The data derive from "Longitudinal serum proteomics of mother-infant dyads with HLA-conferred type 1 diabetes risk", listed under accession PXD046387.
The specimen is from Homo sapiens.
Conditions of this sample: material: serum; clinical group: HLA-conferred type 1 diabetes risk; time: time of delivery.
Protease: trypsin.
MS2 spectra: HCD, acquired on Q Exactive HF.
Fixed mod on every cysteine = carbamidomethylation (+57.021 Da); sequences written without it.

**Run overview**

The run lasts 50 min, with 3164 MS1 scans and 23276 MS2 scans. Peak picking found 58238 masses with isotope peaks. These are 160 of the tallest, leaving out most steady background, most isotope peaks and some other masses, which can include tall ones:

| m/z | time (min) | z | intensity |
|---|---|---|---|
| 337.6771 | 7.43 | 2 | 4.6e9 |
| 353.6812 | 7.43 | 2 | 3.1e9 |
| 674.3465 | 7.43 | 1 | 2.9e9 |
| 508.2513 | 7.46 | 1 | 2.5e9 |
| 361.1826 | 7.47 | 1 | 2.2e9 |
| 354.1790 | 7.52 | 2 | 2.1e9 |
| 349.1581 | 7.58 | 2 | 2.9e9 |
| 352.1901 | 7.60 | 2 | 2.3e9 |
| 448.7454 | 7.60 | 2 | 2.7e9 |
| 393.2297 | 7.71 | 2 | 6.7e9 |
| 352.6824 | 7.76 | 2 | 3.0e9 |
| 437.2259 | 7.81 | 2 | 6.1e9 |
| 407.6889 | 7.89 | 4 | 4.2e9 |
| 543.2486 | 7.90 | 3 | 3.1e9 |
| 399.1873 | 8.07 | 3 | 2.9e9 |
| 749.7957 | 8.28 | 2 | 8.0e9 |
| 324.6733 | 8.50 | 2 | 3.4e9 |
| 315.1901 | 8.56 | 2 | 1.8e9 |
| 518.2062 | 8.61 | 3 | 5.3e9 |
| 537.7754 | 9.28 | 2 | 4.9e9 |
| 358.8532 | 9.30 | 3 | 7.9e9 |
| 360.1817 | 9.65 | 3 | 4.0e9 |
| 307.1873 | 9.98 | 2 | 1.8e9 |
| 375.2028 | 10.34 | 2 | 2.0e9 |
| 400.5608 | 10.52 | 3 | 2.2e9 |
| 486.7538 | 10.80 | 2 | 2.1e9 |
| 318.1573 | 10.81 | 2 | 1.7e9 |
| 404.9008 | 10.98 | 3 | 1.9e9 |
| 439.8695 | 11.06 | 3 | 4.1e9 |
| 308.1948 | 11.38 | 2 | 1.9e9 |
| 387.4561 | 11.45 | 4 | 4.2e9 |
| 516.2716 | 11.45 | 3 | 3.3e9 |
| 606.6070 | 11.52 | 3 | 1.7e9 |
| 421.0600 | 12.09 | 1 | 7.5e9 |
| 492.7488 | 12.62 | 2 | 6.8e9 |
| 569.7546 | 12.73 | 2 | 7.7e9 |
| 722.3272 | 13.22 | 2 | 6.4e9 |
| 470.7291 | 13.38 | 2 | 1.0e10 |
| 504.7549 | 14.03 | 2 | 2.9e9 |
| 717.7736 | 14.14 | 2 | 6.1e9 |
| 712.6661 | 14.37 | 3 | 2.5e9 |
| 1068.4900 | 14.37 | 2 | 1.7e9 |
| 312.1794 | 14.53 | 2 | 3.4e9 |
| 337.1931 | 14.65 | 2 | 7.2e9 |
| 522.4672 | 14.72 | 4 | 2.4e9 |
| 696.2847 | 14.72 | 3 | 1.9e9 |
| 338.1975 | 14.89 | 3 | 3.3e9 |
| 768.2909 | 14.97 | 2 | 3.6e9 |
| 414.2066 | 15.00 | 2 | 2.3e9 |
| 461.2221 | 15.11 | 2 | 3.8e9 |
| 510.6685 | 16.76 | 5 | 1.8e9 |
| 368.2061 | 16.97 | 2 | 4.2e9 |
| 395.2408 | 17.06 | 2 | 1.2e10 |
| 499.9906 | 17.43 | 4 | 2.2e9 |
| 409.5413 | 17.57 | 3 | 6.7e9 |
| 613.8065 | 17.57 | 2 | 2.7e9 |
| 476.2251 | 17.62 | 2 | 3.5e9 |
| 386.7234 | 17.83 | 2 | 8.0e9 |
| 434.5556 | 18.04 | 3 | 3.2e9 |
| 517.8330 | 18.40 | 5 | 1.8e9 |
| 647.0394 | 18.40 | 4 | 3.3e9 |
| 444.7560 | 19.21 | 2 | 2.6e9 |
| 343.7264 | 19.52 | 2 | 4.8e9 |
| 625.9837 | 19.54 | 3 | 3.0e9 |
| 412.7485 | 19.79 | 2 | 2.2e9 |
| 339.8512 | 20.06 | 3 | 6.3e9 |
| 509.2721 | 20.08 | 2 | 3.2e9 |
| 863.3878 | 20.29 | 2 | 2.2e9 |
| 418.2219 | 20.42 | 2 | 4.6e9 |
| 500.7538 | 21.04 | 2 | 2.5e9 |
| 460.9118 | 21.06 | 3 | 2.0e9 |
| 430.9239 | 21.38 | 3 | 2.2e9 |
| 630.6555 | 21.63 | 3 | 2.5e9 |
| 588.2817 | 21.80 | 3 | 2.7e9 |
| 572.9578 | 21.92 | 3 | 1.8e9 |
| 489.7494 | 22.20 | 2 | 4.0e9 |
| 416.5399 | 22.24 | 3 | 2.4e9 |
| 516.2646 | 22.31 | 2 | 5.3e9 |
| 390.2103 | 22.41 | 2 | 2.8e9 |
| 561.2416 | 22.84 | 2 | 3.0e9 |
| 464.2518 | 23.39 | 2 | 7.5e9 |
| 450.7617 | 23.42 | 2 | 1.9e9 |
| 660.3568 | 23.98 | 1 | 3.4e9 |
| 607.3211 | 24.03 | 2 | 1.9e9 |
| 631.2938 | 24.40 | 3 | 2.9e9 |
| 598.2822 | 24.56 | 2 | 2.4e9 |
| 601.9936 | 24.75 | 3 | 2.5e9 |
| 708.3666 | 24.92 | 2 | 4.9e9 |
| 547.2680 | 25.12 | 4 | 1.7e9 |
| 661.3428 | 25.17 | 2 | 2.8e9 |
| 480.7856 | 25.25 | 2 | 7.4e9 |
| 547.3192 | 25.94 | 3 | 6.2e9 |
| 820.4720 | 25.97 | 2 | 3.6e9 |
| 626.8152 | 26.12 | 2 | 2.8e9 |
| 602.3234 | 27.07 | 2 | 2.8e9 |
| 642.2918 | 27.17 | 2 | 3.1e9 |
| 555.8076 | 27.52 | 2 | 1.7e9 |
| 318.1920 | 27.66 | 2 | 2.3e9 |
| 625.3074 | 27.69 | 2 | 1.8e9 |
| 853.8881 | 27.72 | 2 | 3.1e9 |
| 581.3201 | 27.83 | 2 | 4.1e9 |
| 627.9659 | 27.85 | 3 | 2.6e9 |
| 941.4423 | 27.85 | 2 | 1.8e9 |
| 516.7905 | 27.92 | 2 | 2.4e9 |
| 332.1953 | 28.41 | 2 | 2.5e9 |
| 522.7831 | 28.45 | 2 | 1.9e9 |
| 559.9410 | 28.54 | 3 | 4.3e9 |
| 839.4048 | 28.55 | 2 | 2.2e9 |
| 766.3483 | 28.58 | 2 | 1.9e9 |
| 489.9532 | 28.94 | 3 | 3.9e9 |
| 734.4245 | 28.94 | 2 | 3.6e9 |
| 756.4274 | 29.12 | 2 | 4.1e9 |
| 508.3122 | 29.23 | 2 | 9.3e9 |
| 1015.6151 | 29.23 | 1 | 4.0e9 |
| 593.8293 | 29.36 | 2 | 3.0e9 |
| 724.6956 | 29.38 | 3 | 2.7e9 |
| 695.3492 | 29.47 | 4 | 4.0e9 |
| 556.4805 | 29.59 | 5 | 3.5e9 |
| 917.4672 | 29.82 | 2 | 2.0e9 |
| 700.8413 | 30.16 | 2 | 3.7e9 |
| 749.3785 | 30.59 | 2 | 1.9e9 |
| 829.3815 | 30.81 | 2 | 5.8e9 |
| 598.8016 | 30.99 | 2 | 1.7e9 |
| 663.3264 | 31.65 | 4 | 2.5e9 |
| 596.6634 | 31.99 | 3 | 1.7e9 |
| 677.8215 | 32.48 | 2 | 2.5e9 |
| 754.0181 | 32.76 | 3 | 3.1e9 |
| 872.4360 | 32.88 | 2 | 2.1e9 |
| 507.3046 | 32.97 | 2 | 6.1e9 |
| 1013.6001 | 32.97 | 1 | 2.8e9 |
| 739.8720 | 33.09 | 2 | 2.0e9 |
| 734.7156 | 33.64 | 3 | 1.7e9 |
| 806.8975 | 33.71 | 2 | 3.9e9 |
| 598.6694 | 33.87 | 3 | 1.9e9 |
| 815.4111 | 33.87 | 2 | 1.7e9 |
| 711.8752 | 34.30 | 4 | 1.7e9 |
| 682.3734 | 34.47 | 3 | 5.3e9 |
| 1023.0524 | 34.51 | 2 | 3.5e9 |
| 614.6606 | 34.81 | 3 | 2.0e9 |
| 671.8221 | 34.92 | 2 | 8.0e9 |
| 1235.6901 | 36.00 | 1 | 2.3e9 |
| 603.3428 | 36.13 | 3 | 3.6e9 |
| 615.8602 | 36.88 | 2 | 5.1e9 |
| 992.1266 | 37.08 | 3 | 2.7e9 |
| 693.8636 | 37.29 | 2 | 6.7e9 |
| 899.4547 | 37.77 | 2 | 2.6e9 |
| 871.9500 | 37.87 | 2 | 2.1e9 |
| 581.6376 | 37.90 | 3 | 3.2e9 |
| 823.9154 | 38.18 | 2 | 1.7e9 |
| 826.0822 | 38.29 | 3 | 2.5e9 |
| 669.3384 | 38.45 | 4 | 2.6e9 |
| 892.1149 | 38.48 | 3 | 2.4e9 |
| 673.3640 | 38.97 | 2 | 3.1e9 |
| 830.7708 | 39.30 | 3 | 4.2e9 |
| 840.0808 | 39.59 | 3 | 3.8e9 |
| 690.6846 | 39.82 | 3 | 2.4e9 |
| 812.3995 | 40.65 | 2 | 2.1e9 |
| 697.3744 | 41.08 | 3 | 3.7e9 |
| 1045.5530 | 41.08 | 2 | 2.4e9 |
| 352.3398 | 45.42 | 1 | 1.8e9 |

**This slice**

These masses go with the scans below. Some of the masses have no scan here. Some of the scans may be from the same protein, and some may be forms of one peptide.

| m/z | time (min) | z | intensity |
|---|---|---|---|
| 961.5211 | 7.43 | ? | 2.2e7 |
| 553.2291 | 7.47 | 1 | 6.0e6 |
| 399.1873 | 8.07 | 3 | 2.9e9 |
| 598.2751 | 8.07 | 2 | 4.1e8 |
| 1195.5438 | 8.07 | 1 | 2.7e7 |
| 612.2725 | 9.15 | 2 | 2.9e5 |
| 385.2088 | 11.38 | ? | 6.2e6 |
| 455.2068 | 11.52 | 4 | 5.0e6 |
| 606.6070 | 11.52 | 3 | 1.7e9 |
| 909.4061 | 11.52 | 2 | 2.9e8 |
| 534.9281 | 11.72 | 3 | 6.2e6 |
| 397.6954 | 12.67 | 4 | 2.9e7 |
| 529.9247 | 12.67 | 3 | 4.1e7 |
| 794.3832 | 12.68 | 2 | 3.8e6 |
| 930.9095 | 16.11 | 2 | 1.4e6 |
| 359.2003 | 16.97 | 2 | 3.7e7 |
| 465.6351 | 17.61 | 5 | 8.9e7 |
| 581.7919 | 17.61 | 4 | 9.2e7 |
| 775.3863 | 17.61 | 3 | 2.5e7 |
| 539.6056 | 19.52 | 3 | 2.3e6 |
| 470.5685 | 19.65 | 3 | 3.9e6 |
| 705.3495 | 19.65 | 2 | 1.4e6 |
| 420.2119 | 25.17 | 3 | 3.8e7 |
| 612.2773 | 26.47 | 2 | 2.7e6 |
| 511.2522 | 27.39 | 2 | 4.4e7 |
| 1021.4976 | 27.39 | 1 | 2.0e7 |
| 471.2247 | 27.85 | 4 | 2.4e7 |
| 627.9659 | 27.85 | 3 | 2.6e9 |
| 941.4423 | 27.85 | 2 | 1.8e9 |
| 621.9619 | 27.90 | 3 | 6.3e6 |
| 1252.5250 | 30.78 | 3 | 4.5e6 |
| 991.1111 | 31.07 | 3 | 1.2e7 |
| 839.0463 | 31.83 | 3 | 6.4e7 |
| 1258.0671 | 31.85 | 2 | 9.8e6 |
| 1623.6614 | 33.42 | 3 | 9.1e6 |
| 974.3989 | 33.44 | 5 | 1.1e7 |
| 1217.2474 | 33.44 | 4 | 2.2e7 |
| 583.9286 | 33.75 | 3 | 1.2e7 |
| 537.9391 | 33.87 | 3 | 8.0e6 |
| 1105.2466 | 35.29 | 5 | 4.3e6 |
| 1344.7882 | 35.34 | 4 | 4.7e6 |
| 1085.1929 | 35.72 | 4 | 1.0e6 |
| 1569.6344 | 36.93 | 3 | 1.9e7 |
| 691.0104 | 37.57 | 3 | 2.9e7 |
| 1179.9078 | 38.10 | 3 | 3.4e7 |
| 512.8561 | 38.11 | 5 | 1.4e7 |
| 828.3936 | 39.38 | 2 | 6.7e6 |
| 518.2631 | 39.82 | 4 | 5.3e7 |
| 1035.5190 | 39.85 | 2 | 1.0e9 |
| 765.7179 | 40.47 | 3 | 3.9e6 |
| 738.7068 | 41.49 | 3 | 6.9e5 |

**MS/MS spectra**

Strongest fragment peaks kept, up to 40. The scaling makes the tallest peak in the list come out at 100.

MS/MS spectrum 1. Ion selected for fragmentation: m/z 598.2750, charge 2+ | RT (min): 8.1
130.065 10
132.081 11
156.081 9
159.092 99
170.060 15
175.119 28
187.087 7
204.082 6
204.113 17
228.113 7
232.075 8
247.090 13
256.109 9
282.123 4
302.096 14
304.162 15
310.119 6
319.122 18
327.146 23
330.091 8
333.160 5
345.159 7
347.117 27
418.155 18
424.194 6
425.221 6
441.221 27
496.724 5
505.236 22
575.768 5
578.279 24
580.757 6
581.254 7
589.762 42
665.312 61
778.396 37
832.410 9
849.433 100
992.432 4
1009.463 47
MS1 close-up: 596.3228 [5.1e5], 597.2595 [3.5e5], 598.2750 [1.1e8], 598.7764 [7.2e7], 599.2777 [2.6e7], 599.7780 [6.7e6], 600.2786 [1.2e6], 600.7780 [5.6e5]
ID: WCALSHHER, probability 99%
From: Serotransferrin (TF, P02787)
Marked peaks: y1 175.119, y2 304.162, y3 441.221, y4 578.279, y5 665.312, y5(2+) 333.160, y6 778.396, y7 849.433, y7(2+) 425.221, y8 1009.463, y8(2+) 505.236, b2 347.117, b3 418.155, y3-NH3 424.194, y7-NH3 832.410, y8-NH3 992.432, y8-NH3(2+) 496.724, a2 319.122, precursor-NH3(2+) 589.762, internal-CA-CO 204.082, internal-CA 232.075, internal-CAL 345.159, immonium W 159.092

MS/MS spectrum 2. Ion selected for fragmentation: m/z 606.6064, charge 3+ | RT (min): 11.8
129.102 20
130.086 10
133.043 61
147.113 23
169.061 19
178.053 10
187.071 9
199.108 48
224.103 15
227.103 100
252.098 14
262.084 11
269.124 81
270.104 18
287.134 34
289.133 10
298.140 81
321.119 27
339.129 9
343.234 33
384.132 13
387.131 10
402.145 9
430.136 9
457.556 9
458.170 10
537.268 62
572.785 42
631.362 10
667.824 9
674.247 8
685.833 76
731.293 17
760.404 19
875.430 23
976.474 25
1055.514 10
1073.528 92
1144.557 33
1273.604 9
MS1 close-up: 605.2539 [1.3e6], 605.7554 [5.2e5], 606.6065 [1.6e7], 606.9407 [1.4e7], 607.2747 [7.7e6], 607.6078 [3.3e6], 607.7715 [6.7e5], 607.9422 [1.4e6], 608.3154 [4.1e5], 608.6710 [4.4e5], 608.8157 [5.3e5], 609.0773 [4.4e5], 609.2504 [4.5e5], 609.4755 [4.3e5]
ID: EGTCPEAPTDECKPVK, probability 99%
From: Serotransferrin (TF, P02787)
Marked peaks: y1 147.113, y3 343.234, y5 631.362, y6 760.404, y7 875.430, y8 976.474, y9 1073.528, y9(2+) 537.268, y10 1144.557, y10(2+) 572.785, y11 1273.604, y12(2+) 685.833, b2 187.071, b6 674.247, y1-H2O 129.102, y1-NH3 130.086, y9-H2O 1055.514, b2-H2O 169.061, b3-H2O 270.104, b4-H2O 430.136, internal-PT 199.108, internal-PE 227.103, internal-TC 262.084, internal-CK 289.133, internal-PEA 298.140, internal-CPE 387.131, internal-CPEA 458.170, immonium C(cam) 133.043

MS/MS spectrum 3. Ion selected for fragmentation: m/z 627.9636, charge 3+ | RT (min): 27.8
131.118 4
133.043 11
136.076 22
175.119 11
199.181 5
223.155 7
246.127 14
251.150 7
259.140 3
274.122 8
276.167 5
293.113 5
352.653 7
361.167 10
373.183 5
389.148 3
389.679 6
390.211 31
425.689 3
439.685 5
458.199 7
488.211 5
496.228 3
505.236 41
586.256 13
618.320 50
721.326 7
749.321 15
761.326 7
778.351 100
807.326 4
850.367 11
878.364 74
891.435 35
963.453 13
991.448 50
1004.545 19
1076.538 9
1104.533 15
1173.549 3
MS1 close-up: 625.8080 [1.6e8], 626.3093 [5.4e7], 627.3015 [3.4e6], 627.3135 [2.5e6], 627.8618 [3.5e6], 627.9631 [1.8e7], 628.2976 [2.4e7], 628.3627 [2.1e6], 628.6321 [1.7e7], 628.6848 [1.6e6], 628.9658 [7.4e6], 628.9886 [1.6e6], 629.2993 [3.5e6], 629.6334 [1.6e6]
ID: ADRDQYELLCLDNTR, probability 99%
From: Serotransferrin (TF, P02787)
Marked peaks: y1 175.119, y2 276.167, y3 390.211, y4 505.236, y5 618.320, y6 778.351, y6(2+) 389.679, y7 891.435, b4 458.199, b5 586.256, b6 749.321, b7 878.364, b7(2+) 439.685, b8 991.448, b8(2+) 496.228, b9 1104.533, y2-NH3 259.140, y3-NH3 373.183, y4-NH3 488.211, y6-NH3 761.326, a6 721.326, a7 850.367, a8 963.453, a9 1076.538, internal-LC-CO 246.127, internal-LC 274.122, internal-YE 293.113, internal-CLD 389.148, immonium C(cam) 133.043, immonium Y 136.076

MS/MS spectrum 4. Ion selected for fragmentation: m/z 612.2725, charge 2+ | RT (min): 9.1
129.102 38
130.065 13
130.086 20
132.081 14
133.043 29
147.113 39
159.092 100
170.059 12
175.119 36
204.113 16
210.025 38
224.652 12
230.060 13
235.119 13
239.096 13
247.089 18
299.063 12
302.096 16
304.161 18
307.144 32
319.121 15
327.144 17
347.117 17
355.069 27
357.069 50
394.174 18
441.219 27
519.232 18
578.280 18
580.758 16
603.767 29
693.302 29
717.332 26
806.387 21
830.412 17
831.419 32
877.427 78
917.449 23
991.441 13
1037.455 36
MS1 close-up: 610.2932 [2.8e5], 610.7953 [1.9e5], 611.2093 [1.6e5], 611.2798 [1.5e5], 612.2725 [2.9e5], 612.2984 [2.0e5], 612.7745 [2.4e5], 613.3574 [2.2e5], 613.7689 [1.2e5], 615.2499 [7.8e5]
Compared with scan 1, this peptide measures about 28.00 Da heavier. The peaks in common include scan 1's b2, y1, y2, y3 and y4. Shifted by that mass, divided by the ion's charge: scan 1's y5 to 693.302, y6 to 806.387, y7 to 877.427, y8 to 1037.455, y8(2+) to 519.232.
ID: WCALS(+27.99)HHER, probability 90%
From: Serotransferrin (TF, P02787)
Marked peaks: y1 175.119, y2 304.161, y3 441.219, y4 578.280, y5 693.302, y6 806.387, y7 877.427, y8 1037.455, y8(2+) 519.232, b2 347.117, a2 319.121, immonium C(cam) 133.043, immonium W 159.092

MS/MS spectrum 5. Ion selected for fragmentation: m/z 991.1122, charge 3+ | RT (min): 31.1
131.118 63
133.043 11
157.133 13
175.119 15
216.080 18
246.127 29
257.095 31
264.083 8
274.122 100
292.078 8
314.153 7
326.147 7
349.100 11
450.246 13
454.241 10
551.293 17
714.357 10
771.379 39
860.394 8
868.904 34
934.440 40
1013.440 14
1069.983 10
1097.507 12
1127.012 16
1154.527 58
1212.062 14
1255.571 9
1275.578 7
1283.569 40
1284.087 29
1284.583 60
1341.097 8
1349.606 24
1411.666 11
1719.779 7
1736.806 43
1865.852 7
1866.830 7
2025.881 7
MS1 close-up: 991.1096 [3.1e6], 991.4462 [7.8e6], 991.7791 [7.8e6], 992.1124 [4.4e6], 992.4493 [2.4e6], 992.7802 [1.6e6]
ID: LCMGSGLNLCEPNNKEGYYGYTGAFR, probability 99%
From: Serotransferrin (TF, P02787)
Marked peaks: y1 175.119, y4 450.246, y5 551.293, y6 714.357, y7 771.379, y8 934.440, y9 1097.507, y10 1154.527, y11 1283.569, y12 1411.666, y15 1736.806, y15(2+) 868.904, y16 1865.852, y17 2025.881, y17(2+) 1013.440, y18(2+) 1069.983, y19(2+) 1127.012, y21(2+) 1212.062, y22(2+) 1255.571, y23(2+) 1284.087, y24(2+) 1349.606, b2 274.122, y15-NH3 1719.779, y15-NH3(2+) 860.394, y23-NH3(2+) 1275.578, y24-NH3(2+) 1341.097, a2 246.127, internal-CM-CO 264.083, internal-CM 292.078, internal-PNN 326.147, internal-CMG 349.100, internal-PNNK 454.241, immonium C(cam) 133.043, y23(2+)+i 1284.583

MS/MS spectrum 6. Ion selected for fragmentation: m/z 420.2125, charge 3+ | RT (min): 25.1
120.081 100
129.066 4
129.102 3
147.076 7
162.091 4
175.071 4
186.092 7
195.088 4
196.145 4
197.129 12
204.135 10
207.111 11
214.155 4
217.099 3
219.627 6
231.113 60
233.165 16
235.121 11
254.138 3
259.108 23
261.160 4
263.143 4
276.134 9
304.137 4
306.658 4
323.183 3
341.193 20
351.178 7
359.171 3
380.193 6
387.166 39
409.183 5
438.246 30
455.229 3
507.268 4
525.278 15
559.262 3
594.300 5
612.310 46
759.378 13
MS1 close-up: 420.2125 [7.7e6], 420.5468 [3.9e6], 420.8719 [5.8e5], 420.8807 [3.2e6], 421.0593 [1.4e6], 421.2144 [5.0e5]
ID: (-18.01)-EFQLFSSPHGK, probability 75%
From: Serotransferrin (TF, P02787), if the peptide is right
Marked peaks: y2 204.135, y3 341.193, y4 438.246, y4(2+) 219.627, y5 525.278, y5(2+) 263.143, y6 612.310, y6(2+) 306.658, y7 759.378, y7(2+) 380.193, b2 259.108, b3 387.166, y1-H2O 129.102, y3-H2O 323.183, y5-H2O 507.268, y5-H2O(2+) 254.138, y6-H2O 594.300, a2 231.113, a3 359.171, internal-SS-CO 147.076, internal-SS 175.071, internal-HG 195.088, internal-LF-CO 233.165, internal-PH 235.121, internal-LF 261.160, internal-FQ 276.134, internal-SSPH 409.183, immonium F 120.081

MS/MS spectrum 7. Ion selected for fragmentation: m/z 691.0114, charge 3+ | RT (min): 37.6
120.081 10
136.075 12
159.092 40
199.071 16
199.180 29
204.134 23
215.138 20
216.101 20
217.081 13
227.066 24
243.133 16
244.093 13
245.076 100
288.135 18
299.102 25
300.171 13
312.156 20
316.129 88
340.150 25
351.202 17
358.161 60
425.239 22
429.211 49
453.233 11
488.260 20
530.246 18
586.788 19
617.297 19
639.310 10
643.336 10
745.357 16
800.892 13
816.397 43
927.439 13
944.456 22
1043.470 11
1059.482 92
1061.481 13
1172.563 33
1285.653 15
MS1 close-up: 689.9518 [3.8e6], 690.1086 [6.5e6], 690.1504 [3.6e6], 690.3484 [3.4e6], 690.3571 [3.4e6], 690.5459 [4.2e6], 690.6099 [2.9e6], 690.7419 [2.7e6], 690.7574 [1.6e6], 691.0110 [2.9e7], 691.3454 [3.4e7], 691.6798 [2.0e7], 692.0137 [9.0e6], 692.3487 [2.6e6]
ID: EDLIWELLN(+0.98)QAQEHFGK, probability 98%
From: Serotransferrin (TF, P02787)
Marked peaks: y2 204.134, y3 351.202, y4 488.260, y5 617.297, y6 745.357, y7 816.397, y8 944.456, y9 1059.482, y9(2+) 530.246, y10 1172.563, y10(2+) 586.788, y11 1285.653, y11(2+) 643.336, y13(2+) 800.892, b2 245.076, b3 358.161, y8-NH3 927.439, b2-H2O 227.066, b3-H2O 340.150, b4-H2O 453.233, b5-H2O 639.310, a2 217.081, internal-EL-CO 215.138, internal-EL 243.133, internal-N(+0.98)Q 244.093, internal-WE-CO 288.135, internal-IW 300.171, internal-WE 316.129, internal-IWE 429.211, immonium F 120.081, immonium W 159.092

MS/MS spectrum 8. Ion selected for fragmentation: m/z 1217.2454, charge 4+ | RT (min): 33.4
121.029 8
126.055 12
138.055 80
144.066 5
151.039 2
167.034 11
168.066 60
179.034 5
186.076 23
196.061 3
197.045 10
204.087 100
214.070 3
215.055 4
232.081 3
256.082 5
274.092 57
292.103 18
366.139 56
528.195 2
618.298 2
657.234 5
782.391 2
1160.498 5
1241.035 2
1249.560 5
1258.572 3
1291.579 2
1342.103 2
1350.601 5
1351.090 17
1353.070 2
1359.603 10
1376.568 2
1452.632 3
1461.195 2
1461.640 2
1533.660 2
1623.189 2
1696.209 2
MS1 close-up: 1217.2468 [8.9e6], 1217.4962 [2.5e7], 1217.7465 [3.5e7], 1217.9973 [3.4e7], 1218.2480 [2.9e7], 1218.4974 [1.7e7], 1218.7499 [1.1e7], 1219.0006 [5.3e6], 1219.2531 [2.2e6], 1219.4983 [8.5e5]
ID: not identified

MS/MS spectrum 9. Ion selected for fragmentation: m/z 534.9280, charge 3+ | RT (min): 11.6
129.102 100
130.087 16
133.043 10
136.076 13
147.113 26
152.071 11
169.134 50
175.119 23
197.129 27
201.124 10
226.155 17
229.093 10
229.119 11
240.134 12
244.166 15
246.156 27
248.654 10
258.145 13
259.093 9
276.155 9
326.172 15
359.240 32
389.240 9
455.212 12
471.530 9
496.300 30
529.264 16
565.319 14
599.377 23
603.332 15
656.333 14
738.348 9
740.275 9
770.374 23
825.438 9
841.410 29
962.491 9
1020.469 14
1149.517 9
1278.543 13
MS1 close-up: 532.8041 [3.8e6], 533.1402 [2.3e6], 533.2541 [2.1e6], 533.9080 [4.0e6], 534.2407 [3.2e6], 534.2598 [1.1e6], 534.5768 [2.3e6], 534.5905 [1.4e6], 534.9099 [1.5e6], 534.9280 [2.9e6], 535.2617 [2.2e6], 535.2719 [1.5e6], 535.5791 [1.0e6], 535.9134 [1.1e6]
ID: no peptide assigned

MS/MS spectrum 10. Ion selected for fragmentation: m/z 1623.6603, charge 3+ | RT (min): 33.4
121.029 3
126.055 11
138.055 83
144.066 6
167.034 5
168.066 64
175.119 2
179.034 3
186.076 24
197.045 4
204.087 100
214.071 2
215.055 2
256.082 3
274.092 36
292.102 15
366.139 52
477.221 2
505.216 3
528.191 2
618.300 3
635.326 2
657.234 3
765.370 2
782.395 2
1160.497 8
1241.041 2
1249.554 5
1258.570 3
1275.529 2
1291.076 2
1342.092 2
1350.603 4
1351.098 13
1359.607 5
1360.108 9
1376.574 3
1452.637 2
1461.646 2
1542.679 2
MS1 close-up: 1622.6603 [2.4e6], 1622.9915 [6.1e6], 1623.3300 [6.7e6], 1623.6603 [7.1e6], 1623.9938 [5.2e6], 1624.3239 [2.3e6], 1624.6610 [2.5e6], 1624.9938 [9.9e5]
ID: unassigned

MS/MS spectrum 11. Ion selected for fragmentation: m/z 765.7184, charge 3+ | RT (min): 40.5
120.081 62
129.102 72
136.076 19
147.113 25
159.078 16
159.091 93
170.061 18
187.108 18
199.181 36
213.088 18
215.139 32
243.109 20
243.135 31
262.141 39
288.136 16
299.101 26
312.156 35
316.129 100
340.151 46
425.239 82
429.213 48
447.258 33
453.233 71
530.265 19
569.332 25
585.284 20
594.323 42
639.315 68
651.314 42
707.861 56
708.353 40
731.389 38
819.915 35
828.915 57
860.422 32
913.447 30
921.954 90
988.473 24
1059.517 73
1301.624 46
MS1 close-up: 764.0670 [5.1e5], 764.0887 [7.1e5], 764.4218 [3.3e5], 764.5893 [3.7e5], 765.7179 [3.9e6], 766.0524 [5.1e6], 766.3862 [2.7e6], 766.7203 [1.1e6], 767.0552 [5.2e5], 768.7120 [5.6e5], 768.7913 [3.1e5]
ID: (-18.01)-EDLIWELLNQAQEHFGKDK, probability 75%
From: Serotransferrin (TF, P02787), if the peptide is right
Marked peaks: y1 147.113, y2 262.141, y4 447.258, y5 594.323, y6 731.389, y7 860.422, y8 988.473, y9 1059.517, y9(2+) 530.265, y11 1301.624, y11(2+) 651.314, y12(2+) 707.861, y14(2+) 828.915, y15(2+) 921.954, b3 340.151, b4 453.233, b5 639.315, y1-H2O 129.102, y3-NH3(2+) 187.108, y10-H2O(2+) 585.284, y14-H2O(2+) 819.915, y15-NH3(2+) 913.447, a3 312.156, a4 425.239, internal-EL-CO 215.139, internal-NQ 243.109, internal-EL 243.135, internal-WE 316.129, internal-IWE 429.213, immonium F 120.081, immonium W 159.091

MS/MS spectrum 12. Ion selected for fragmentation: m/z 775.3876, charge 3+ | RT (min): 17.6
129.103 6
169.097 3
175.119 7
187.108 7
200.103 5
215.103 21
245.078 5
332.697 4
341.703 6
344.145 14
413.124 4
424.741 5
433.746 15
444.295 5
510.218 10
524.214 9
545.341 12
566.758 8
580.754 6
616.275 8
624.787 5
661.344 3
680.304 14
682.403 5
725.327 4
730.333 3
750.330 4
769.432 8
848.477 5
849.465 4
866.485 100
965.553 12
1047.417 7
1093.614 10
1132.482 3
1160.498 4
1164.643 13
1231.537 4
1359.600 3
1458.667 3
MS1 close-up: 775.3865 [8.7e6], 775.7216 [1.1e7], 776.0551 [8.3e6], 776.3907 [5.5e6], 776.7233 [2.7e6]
ID: VDEYKDCHLAQVPSHTVVAR, probability 99%
From: Serotransferrin (TF, P02787)
Marked peaks: y1 175.119, y4 444.295, y5 545.341, y6 682.403, y6(2+) 341.703, y7 769.432, y8 866.485, y8(2+) 433.746, y9 965.553, y10 1093.614, y11 1164.643, b2 215.103, b3 344.145, b6 750.330, b8 1047.417, b8(2+) 524.214, b9 1160.498, b9(2+) 580.754, b10 1231.537, b10(2+) 616.275, b11 1359.600, b11(2+) 680.304, b12 1458.667, y6-H2O(2+) 332.697, y8-H2O 848.477, y8-NH3 849.465, y8-H2O(2+) 424.741, a2 187.108, internal-AQ 200.103, internal-DE 245.078, internal-DCH 413.124

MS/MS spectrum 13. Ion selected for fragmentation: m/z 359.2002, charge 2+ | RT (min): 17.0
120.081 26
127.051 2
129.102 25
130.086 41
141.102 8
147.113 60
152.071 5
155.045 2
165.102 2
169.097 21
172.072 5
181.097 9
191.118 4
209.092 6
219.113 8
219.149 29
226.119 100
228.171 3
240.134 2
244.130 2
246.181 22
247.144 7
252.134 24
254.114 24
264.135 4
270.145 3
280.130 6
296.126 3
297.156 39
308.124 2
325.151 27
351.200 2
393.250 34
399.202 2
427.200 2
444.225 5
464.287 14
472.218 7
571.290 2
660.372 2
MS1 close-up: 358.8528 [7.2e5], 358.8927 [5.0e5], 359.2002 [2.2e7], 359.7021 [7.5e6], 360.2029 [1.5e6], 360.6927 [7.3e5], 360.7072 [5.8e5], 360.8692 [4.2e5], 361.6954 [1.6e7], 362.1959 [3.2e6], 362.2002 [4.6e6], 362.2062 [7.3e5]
ID: GD(-18.01)VAFVK, probability 90%
From: Serotransferrin (TF, P02787) (or a close relative)
Marked peaks: y1 147.113, y2 246.181, y3 393.250, y4 464.287, y6 660.372, b2 155.045, b3 254.114, b4 325.151, b5 472.218, b6 571.290, y1-H2O 129.102, y1-NH3 130.086, y2-H2O 228.171, a2 127.051, a3 226.119, a4 297.156, a5 444.225, internal-AF-CO 191.118, internal-AF 219.113, internal-FV-CO 219.149, internal-FV 247.144, immonium F 120.081

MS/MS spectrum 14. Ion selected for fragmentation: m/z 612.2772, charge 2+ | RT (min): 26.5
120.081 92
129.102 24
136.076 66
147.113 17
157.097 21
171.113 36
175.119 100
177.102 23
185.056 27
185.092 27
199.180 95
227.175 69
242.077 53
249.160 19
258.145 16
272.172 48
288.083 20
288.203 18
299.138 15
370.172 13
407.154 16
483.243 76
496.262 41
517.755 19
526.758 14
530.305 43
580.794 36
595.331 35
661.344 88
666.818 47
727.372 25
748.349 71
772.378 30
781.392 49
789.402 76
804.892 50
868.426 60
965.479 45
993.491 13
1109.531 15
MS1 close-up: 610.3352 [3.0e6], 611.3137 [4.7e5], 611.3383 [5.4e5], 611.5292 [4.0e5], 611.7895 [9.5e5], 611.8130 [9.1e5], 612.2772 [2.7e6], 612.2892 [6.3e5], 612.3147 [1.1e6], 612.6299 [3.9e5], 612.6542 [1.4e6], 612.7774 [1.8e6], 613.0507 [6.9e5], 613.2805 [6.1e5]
ID: (+27.99)-DSGFQMNQLR, probability 45%; else DS(+27.99)GFQMNQLR, probability 40%
From: Serotransferrin (TF, P02787)
Marked peaks, taking the likeliest candidate: y1 175.119, y2 288.203, y4 530.305, y5 661.344, y6 789.402, y8 993.491, b3 288.083, y6-NH3 772.378, immonium F 120.081

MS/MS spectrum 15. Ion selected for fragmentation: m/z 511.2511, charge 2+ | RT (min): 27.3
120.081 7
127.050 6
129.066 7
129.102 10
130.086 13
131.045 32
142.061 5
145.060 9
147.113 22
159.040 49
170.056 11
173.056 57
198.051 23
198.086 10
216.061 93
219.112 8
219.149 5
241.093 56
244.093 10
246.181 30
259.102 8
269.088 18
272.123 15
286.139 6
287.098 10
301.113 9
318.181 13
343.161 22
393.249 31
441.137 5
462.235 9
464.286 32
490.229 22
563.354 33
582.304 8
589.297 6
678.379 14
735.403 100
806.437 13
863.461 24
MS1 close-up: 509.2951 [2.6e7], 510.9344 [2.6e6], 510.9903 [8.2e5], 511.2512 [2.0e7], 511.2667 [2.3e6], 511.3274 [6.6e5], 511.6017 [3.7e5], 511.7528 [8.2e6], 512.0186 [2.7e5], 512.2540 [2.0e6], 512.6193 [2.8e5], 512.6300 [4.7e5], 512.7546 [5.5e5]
Compared with scan 13, this peptide measures about 304.10 Da heavier. Recurring here: scan 13's y1, y2, y3 and y4.
ID: (+43.01)-DGAGDVAFVK, probability 85%
From: Serotransferrin (TF, P02787)
Marked peaks: y1 147.113, y2 246.181, y3 393.249, y4 464.286, y5 563.354, y6 678.379, y7 735.403, y8 806.437, y9 863.461, b1 159.040, b2 216.061, b3 287.098, y1-H2O 129.102, y1-NH3 130.086, b2-H2O 198.051, b3-H2O 269.088, b5-H2O 441.137, a1 131.045, a3 259.102, internal-GA 129.066, internal-GD-CO 145.060, internal-GD 173.056, internal-AF 219.112, internal-AGD 244.093, internal-GDV 272.123, internal-DVA 286.139, internal-GAGD 301.113, internal-VAF 318.181, internal-AGDV 343.161, immonium F 120.081

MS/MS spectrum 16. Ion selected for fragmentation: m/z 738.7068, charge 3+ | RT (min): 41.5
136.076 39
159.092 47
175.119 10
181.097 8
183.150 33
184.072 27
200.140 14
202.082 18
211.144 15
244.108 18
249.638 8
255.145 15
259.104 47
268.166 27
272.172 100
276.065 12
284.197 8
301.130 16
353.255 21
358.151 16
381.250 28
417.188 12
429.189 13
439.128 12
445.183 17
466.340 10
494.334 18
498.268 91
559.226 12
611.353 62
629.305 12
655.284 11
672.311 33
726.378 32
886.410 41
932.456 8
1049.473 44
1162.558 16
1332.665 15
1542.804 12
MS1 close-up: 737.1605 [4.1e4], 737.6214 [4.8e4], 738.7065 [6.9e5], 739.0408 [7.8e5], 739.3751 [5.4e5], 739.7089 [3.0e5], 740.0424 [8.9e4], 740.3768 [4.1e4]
ID: (+43.01)-SAGWNIPIGLLYCDLPEPR, probability 90%
From: Serotransferrin (TF, P02787)
Marked peaks: y1 175.119, y2 272.172, y4 498.268, y4(2+) 249.638, y5 611.353, y6 726.378, y7 886.410, y8 1049.473, y9 1162.558, y11 1332.665, y13 1542.804, b2 202.082, b3 259.104, b4 445.183, b5 559.226, b6 672.311, y2-NH3 255.145, b2-H2O 184.072, b6-NH3 655.284, a4 417.188, internal-IP-CO 183.150, internal-IP 211.144, internal-GW 244.108, internal-PIG 268.166, internal-CD 276.065, internal-IGL 284.197, internal-WN 301.130, internal-GWN 358.151, internal-IPIG 381.250, internal-AGWN 429.189, internal-YCD 439.128, internal-PIGLL 494.334, immonium Y 136.076, immonium W 159.092

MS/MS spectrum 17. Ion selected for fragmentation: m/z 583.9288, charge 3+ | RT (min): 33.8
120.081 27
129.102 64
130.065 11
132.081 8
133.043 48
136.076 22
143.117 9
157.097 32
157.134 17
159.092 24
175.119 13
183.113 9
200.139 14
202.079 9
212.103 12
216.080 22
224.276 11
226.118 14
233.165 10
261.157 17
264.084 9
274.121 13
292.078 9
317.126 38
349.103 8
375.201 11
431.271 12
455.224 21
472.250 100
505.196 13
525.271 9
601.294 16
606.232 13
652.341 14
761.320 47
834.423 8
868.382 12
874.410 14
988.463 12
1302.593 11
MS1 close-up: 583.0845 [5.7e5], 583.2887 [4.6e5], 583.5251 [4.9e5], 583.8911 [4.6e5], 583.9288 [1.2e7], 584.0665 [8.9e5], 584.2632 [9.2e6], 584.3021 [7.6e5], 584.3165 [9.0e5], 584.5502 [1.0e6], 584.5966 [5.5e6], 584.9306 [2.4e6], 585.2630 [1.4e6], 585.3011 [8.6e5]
ID: (+43.01)-LCMGSGLNLCEPNNK, probability 90%
From: Serotransferrin (TF, P02787)
Marked peaks: y2 261.157, y3 375.201, y4 472.250, y5 601.294, y6 761.320, y7 874.410, y8 988.463, y12 1302.593, b1 157.097, b2 317.126, b4 505.196, y4-NH3 455.224, a1 129.102, internal-PN 212.103, internal-CM-CO 264.084, internal-LC 274.121, internal-CM 292.078, immonium C(cam) 133.043

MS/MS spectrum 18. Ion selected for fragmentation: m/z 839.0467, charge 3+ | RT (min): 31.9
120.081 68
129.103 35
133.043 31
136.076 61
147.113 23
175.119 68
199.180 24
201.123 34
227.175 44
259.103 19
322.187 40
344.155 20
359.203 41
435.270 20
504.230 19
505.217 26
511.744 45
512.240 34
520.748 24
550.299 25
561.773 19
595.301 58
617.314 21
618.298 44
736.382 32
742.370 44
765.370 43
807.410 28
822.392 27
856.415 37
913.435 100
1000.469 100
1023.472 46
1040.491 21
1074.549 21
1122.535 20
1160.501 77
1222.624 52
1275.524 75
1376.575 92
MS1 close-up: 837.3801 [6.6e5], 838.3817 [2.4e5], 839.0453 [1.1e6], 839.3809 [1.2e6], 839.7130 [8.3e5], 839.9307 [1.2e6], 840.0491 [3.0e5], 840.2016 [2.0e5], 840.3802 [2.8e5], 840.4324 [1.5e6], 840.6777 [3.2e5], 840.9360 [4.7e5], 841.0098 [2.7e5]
ID: QQQHLFGSNVTDCSGNFCLFR, probability 99%
From: Serotransferrin (TF, P02787)
Marked peaks: y1 175.119, y2 322.187, y3 435.270, y4 595.301, y5 742.370, y6 856.415, y7 913.435, y8 1000.469, y9 1160.501, y10 1275.524, y11 1376.575, b9 1040.491, b9(2+) 520.748, b4-H2O 504.230, b4-NH3 505.217, b5-H2O 617.314, b5-NH3 618.298, b6-NH3 765.370, b7-NH3 822.392, b9-NH3 1023.472, b9-H2O(2+) 511.744, b9-NH3(2+) 512.240, b10-NH3 1122.535, b10-NH3(2+) 561.773, internal-VT 201.123, internal-GSN 259.103, immonium F 120.081, immonium C(cam) 133.043

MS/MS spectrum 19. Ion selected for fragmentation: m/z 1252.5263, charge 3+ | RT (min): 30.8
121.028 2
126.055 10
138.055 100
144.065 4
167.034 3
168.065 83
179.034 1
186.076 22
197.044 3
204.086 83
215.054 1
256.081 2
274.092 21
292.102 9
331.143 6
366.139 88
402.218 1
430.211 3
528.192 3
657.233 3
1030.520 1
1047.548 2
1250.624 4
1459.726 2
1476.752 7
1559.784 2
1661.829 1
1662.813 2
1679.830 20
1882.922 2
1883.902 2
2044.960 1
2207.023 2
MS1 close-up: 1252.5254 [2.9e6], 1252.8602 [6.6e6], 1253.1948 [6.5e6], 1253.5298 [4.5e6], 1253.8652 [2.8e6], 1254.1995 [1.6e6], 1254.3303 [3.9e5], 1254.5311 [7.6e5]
ID: no confident match

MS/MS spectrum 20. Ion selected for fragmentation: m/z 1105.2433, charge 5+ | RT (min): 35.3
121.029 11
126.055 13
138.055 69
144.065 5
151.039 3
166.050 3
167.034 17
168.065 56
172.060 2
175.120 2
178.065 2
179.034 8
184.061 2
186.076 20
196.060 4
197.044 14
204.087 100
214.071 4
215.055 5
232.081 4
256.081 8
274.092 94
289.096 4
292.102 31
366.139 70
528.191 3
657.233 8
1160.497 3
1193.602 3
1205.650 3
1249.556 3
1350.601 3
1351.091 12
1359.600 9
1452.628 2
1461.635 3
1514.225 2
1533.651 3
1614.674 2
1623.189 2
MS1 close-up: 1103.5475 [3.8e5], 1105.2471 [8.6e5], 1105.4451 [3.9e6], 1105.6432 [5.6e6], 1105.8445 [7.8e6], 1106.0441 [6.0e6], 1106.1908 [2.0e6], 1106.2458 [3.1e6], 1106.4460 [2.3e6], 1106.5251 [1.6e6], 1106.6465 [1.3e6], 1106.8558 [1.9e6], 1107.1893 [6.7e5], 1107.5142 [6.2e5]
ID: unknown

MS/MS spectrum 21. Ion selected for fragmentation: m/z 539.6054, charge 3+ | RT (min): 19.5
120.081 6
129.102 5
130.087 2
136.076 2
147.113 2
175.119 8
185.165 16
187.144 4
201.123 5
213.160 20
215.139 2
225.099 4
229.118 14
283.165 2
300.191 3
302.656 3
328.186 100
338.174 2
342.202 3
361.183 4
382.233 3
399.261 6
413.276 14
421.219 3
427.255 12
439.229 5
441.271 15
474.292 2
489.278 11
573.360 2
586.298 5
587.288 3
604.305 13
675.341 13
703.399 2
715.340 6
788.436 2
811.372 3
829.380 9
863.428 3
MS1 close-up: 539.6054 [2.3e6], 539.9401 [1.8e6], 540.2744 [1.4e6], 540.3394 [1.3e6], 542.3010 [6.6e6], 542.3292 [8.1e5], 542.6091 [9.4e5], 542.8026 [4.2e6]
ID: HSTIFENLAN(+0.98)KADR, probability 98%
From: Serotransferrin (TF, P02787)
Marked peaks: y1 175.119, y3 361.183, y4 489.278, y5 604.305, y5(2+) 302.656, y6 675.341, y6(2+) 338.174, b2 225.099, b4 439.229, b5 586.298, b6 715.340, b7 829.380, b4-H2O 421.219, b7-H2O 811.372, immonium F 120.081

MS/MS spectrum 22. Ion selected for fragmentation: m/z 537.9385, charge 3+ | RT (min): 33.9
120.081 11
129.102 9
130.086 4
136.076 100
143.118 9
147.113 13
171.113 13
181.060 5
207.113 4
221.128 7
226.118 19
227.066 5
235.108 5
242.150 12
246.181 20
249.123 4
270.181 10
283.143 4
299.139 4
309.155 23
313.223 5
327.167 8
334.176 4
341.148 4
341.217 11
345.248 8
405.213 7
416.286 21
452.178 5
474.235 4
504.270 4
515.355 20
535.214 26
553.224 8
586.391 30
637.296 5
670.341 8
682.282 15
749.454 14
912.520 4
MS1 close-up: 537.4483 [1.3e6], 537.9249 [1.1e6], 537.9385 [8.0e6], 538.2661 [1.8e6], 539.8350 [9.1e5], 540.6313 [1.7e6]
ID: (-18.01)-EDPQTFYYAVAVVK, probability 70%
From: Serotransferrin (TF, P02787), if the peptide is right
Marked peaks: y1 147.113, y2 246.181, y3 345.248, y4 416.286, y5 515.355, y6 586.391, y7 749.454, y8 912.520, b2 227.066, b4 452.178, b5 553.224, y1-H2O 129.102, y1-NH3 130.086, b5-H2O 535.214, b6-H2O 682.282, internal-AV-CO 143.118, internal-AV 171.113, internal-YA-CO 207.113, internal-TF-CO 221.128, internal-PQ 226.118, internal-YA 235.108, internal-AVA 242.150, internal-TF 249.123, internal-VAV 270.181, internal-PQT-H2O 309.155, internal-PQT 327.167, internal-YAV 334.176, internal-DPQ 341.148, internal-AVAV 341.217, internal-YAVA 405.213, internal-PQTF 474.235, internal-PQTFY 637.296, immonium F 120.081, immonium Y 136.076

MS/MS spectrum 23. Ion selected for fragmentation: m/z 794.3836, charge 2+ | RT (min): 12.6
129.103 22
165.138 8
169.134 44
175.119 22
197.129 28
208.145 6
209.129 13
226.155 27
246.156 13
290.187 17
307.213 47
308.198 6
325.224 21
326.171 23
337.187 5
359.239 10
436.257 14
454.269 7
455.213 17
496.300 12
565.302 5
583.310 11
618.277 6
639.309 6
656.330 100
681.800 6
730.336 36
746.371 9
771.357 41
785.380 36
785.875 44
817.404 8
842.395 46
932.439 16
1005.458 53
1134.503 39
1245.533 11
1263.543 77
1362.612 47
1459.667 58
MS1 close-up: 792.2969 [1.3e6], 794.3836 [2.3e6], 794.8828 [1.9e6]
ID: KPVEEYAN(+0.98)CHLAR, probability 99%
From: Serotransferrin (TF, P02787)
Marked peaks: y1 175.119, y2 246.156, y3 359.239, y4 496.300, y5 656.330, y6 771.357, y7 842.395, y8 1005.458, y9 1134.503, y10 1263.543, y11 1362.612, y12 1459.667, y12(2+) 730.336, b2 226.155, b3 325.224, b4 454.269, b5 583.310, b6 746.371, b7 817.404, b8 932.439, y5-NH3 639.309, y10-H2O 1245.533, b2-H2O 208.145, b2-NH3 209.129, b3-H2O 307.213, b3-NH3 308.198, b4-H2O 436.257, b5-H2O 565.302, precursor-H2O(2+) 785.380, precursor-NH3(2+) 785.875, internal-PV-CO 169.134, internal-PV 197.129, internal-PVE 326.171, internal-PVEE 455.213, internal-PVEEY 618.277

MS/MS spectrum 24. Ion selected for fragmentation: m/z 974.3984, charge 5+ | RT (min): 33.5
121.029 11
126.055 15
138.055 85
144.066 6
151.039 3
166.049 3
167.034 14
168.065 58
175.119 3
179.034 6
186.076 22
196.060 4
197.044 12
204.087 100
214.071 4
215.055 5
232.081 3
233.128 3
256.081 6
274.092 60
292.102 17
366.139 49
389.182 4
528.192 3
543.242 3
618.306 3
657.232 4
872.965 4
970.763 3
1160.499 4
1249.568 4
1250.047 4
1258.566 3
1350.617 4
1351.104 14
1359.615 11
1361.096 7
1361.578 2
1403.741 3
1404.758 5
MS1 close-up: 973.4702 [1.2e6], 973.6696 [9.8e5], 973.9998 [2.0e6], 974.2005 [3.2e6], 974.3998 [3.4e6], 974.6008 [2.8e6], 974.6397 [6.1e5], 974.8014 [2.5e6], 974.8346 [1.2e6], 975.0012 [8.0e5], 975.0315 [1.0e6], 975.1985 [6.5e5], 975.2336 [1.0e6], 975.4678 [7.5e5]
ID: no peptide assigned

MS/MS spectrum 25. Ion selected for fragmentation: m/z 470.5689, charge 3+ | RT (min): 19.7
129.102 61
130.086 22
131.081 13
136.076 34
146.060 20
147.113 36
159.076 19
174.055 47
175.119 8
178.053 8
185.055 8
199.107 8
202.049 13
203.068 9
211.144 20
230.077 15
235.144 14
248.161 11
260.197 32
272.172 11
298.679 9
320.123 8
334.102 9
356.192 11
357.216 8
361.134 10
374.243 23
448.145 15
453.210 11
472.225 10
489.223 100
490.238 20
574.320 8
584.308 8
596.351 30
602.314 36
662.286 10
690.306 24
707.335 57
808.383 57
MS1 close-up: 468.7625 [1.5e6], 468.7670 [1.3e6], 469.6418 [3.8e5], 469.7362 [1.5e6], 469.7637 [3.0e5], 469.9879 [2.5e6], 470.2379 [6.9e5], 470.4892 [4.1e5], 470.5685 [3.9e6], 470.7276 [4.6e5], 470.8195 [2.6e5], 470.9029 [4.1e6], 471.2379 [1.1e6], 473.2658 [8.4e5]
ID: KSASDLTW(+31.99)DNLK, probability 90%
From: Serotransferrin (TF, P02787)
Marked peaks: y1 147.113, y2 260.197, y3 374.243, y5 707.335, y6 808.383, b6 602.314, y1-H2O 129.102, y1-NH3 130.086, y3-NH3 357.216, y5-NH3 690.306, b2-NH3 199.107, b4-H2O 356.192, b6-H2O 584.308, a6 574.320, internal-SA-CO 131.081, internal-SA 159.076, internal-SD-H2O 185.055, internal-SD 203.068, internal-DN 230.077, internal-TW(+31.99) 320.123, internal-W(+31.99)D 334.102, internal-SASD 361.134, internal-W(+31.99)DN 448.145

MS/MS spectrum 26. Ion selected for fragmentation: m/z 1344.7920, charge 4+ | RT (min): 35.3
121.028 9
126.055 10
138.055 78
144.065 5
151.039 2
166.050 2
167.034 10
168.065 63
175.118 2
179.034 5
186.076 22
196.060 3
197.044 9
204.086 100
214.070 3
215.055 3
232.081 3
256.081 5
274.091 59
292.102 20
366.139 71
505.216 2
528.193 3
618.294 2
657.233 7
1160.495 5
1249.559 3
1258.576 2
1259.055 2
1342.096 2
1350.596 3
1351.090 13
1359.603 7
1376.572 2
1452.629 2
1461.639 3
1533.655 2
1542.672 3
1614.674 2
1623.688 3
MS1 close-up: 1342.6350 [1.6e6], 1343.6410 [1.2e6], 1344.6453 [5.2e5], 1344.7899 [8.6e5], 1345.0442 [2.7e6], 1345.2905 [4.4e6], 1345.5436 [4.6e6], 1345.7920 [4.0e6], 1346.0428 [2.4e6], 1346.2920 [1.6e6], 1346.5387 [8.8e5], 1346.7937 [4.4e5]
ID: none found

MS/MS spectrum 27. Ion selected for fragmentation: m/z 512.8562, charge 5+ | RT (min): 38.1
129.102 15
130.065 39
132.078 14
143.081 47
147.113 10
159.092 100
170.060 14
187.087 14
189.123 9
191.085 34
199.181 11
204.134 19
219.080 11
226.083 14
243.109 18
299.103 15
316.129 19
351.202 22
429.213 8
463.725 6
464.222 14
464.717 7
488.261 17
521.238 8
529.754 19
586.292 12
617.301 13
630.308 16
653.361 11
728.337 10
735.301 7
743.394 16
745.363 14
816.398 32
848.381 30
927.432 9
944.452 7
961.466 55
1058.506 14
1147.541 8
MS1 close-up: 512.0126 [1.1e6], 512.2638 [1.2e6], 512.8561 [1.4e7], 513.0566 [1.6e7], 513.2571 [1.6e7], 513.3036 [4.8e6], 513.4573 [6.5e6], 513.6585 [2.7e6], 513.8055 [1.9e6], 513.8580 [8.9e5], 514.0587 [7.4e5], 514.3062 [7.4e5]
ID: SM(+15.99)GGKED(+14.02)LIWELLNQAQEHFGK, probability 35%; else SM(+15.99)GGKE(+14.02)DLIWELLNQAQEHFGK, probability 30%; else SM(+15.99)GGK(+14.02)EDLIWELLNQAQEHFGK, probability 20%
From: Serotransferrin (TF, P02787)
Marked peaks, taking the likeliest candidate: y1 147.113, y2 204.134, y3 351.202, y4 488.261, y5 617.301, y6 745.363, y7 816.398, y8 944.452, y9 1058.506, y9(2+) 529.754, y10(2+) 586.292, b7 735.301, b8 848.381, b9 961.466, b10 1147.541, y1-H2O 129.102, y6-NH3 728.337, y8-NH3 927.432, y8-H2O(2+) 463.725, y8-NH3(2+) 464.222, y9-NH3(2+) 521.238, internal-NQ 243.109, internal-WE 316.129, internal-IWE 429.213, immonium W 159.092

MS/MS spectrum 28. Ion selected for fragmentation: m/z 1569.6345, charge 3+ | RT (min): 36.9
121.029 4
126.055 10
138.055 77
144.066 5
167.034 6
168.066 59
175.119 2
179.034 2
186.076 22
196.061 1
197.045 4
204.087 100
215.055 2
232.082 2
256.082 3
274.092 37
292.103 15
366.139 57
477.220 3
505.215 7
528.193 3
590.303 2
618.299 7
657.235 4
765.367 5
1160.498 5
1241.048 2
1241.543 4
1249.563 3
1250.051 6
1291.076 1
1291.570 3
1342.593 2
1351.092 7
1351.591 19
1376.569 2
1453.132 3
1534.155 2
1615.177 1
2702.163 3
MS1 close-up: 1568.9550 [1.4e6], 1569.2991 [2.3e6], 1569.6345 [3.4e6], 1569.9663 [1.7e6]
ID: no reliable match

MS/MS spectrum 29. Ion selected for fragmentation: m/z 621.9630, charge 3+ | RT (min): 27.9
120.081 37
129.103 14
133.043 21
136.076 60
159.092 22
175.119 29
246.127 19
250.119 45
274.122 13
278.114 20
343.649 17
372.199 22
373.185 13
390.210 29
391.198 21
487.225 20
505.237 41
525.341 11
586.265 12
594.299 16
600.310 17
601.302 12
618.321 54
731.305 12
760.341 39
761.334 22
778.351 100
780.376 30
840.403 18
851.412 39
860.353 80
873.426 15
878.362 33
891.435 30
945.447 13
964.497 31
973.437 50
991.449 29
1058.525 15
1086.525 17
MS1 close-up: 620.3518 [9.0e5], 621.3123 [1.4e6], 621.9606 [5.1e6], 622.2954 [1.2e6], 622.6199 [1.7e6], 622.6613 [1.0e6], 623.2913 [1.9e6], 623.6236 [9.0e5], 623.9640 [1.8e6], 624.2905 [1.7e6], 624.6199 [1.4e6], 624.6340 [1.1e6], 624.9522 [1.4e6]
ID: AD(-18.01)RDQYELLCLDNTR, probability 35%; else ADRD(-18.01)QYELLCLDNTR, probability 35%; else ADRDQYE(-18.01)LLCLDNTR, probability 15%
From: Serotransferrin (TF, P02787)
Marked peaks, taking the likeliest candidate: y1 175.119, y3 390.210, y4 505.237, y5 618.321, y6 778.351, y7 891.435, b6 731.305, b7 860.353, b8 973.437, b8(2+) 487.225, b9 1086.525, y3-H2O 372.199, y3-NH3 373.185, y5-H2O 600.310, y6-H2O 760.341, y7-H2O 873.426, a8 945.447, a9 1058.525, internal-LC-CO 246.127, internal-LC 274.122, immonium C(cam) 133.043, immonium Y 136.076

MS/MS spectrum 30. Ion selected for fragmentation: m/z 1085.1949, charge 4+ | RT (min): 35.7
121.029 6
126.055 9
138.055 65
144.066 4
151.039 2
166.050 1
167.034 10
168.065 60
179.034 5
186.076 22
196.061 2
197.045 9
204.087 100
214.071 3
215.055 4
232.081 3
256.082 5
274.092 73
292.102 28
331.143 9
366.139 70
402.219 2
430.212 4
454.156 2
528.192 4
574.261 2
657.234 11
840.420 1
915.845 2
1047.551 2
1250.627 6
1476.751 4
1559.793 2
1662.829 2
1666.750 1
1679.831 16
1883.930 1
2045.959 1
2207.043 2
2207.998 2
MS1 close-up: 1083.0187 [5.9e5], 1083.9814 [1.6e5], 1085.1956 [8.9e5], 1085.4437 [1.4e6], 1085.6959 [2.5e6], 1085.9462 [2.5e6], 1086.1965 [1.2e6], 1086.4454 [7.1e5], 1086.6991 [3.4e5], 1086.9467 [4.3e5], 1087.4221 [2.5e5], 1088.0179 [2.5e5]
ID: no reliable match

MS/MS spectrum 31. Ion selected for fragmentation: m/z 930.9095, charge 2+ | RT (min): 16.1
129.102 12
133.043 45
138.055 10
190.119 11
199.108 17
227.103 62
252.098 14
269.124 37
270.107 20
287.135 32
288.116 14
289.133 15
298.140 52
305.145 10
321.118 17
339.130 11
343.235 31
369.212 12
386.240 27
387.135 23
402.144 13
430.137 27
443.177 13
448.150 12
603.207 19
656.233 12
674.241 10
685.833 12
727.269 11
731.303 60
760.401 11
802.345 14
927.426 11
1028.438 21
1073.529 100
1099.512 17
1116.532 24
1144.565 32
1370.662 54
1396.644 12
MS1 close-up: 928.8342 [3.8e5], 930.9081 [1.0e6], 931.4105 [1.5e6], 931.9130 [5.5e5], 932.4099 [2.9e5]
ID: none found

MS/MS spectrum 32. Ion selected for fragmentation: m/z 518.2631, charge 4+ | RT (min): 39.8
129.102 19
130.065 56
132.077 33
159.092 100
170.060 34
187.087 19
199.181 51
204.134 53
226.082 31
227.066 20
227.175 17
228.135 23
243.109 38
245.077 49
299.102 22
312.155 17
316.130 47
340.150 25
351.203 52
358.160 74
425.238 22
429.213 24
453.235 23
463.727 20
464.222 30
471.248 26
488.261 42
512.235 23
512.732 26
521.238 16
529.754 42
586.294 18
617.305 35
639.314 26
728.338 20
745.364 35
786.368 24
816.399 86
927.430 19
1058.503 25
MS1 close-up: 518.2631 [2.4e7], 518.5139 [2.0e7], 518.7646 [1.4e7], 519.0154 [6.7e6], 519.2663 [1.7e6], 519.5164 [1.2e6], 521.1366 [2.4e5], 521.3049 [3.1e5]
Against scan 7, the neutral mass is about 0.99 Da lighter. Recurring here: scan 7's b2, b3, y2, y3, y4, y5, y6 and y7. Shifted by that mass, divided by the ion's charge: that scan's y9 to 1058.503, y9(2+) to 529.754, y10(2+) to 586.294.
ID: EDLIWELLNQAQEHFGK, probability 99%
From: Serotransferrin (TF, P02787)
Marked peaks: y2 204.134, y3 351.203, y4 488.261, y5 617.305, y6 745.364, y7 816.399, y9 1058.503, y9(2+) 529.754, y10(2+) 586.294, b2 245.077, b3 358.160, b4 471.248, b6 786.368, y1-H2O 129.102, y6-NH3 728.338, y8-NH3 927.430, y8-H2O(2+) 463.727, y8-NH3(2+) 464.222, y9-NH3(2+) 521.238, b2-H2O 227.066, b3-H2O 340.150, b4-H2O 453.235, b5-H2O 639.314, internal-LI-CO 199.181, internal-LI 227.175, internal-LN 228.135, internal-NQ 243.109, internal-WE 316.130, internal-IWE 429.213, immonium W 159.092

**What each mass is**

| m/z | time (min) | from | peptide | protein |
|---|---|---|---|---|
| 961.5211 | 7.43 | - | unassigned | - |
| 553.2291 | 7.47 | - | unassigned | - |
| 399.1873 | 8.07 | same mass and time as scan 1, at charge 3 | WCALSHHER | TF |
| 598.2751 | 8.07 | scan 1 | WCALSHHER | TF |
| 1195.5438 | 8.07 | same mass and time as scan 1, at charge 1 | WCALSHHER | TF |
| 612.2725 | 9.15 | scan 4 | WCALS(+27.99)HHER | TF |
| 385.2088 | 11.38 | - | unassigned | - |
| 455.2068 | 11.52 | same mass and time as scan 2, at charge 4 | EGTCPEAPTDECKPVK | TF |
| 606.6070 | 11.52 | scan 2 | EGTCPEAPTDECKPVK | TF |
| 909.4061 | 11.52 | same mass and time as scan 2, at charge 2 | EGTCPEAPTDECKPVK | TF |
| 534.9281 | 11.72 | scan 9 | unassigned | - |
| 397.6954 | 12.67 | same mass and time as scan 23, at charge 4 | KPVEEYAN(+0.98)CHLAR | TF |
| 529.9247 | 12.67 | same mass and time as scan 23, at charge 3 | KPVEEYAN(+0.98)CHLAR | TF |
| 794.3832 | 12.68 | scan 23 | KPVEEYAN(+0.98)CHLAR | TF |
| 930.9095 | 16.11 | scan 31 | unassigned | - |
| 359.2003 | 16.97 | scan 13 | GD(-18.01)VAFVK | TF (or a close relative) |
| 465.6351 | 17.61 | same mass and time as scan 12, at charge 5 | VDEYKDCHLAQVPSHTVVAR | TF |
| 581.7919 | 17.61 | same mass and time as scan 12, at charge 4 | VDEYKDCHLAQVPSHTVVAR | TF |
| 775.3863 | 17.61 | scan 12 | VDEYKDCHLAQVPSHTVVAR | TF |
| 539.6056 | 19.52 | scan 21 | HSTIFENLAN(+0.98)KADR | TF |
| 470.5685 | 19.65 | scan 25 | KSASDLTW(+31.99)DNLK | TF |
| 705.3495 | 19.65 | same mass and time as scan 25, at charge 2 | KSASDLTW(+31.99)DNLK | TF |
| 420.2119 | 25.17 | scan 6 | (-18.01)-EFQLFSSPHGK (uncertain) | TF, if the peptide is right |
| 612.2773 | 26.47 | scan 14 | (+27.99)-DSGFQMNQLR (site uncertain) | TF |
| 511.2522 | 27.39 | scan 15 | (+43.01)-DGAGDVAFVK | TF |
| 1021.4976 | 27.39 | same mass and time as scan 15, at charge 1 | (+43.01)-DGAGDVAFVK | TF |
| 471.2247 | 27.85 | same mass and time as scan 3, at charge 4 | ADRDQYELLCLDNTR | TF |
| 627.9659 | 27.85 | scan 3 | ADRDQYELLCLDNTR | TF |
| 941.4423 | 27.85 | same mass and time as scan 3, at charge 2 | ADRDQYELLCLDNTR | TF |
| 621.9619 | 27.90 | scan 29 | AD(-18.01)RDQYELLCLDNTR (site uncertain) | TF |
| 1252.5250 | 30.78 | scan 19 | unassigned | - |
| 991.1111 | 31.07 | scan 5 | LCMGSGLNLCEPNNKEGYYGYTGAFR | TF |
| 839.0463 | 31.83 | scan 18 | QQQHLFGSNVTDCSGNFCLFR | TF |
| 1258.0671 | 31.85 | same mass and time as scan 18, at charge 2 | QQQHLFGSNVTDCSGNFCLFR | TF |
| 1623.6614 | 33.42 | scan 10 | unassigned | - |
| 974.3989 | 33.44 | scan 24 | unassigned | - |
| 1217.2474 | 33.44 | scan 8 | unassigned | - |
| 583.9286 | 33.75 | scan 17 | (+43.01)-LCMGSGLNLCEPNNK | TF |
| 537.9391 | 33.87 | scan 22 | (-18.01)-EDPQTFYYAVAVVK (uncertain) | TF, if the peptide is right |
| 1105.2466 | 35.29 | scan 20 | unassigned | - |
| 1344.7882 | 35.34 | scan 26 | unassigned | - |
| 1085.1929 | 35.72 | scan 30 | unassigned | - |
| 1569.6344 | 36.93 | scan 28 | unassigned | - |
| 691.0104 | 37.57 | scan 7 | EDLIWELLN(+0.98)QAQEHFGK | TF |
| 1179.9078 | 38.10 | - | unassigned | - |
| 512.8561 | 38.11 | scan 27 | SM(+15.99)GGKED(+14.02)LIWELLNQAQEHFGK (site uncertain) | TF |
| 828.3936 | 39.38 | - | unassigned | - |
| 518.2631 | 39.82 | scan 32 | EDLIWELLNQAQEHFGK | TF |
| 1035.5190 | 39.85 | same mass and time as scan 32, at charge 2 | EDLIWELLNQAQEHFGK | TF |
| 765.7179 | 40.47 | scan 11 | (-18.01)-EDLIWELLNQAQEHFGKDK (uncertain) | TF, if the peptide is right |
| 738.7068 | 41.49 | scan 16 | (+43.01)-SAGWNIPIGLLYCDLPEPR | TF |

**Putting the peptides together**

- Scans 1, 2, 3, 4, 5, 7, 12, 13, 14, 15, 16, 17, 18, 21, 23, 25, 27, 29 and 32: 16 peptides of Serotransferrin (TF, P02787). These scans cover residues 123-132, 144-162, 216-251, 254-295, 347-371, 453-464, 516-541, 588-600 and 622-642 of its 698 residues. 1 of the peptides could also come from a close relative. Scans 6, 11 and 22 may belong here too.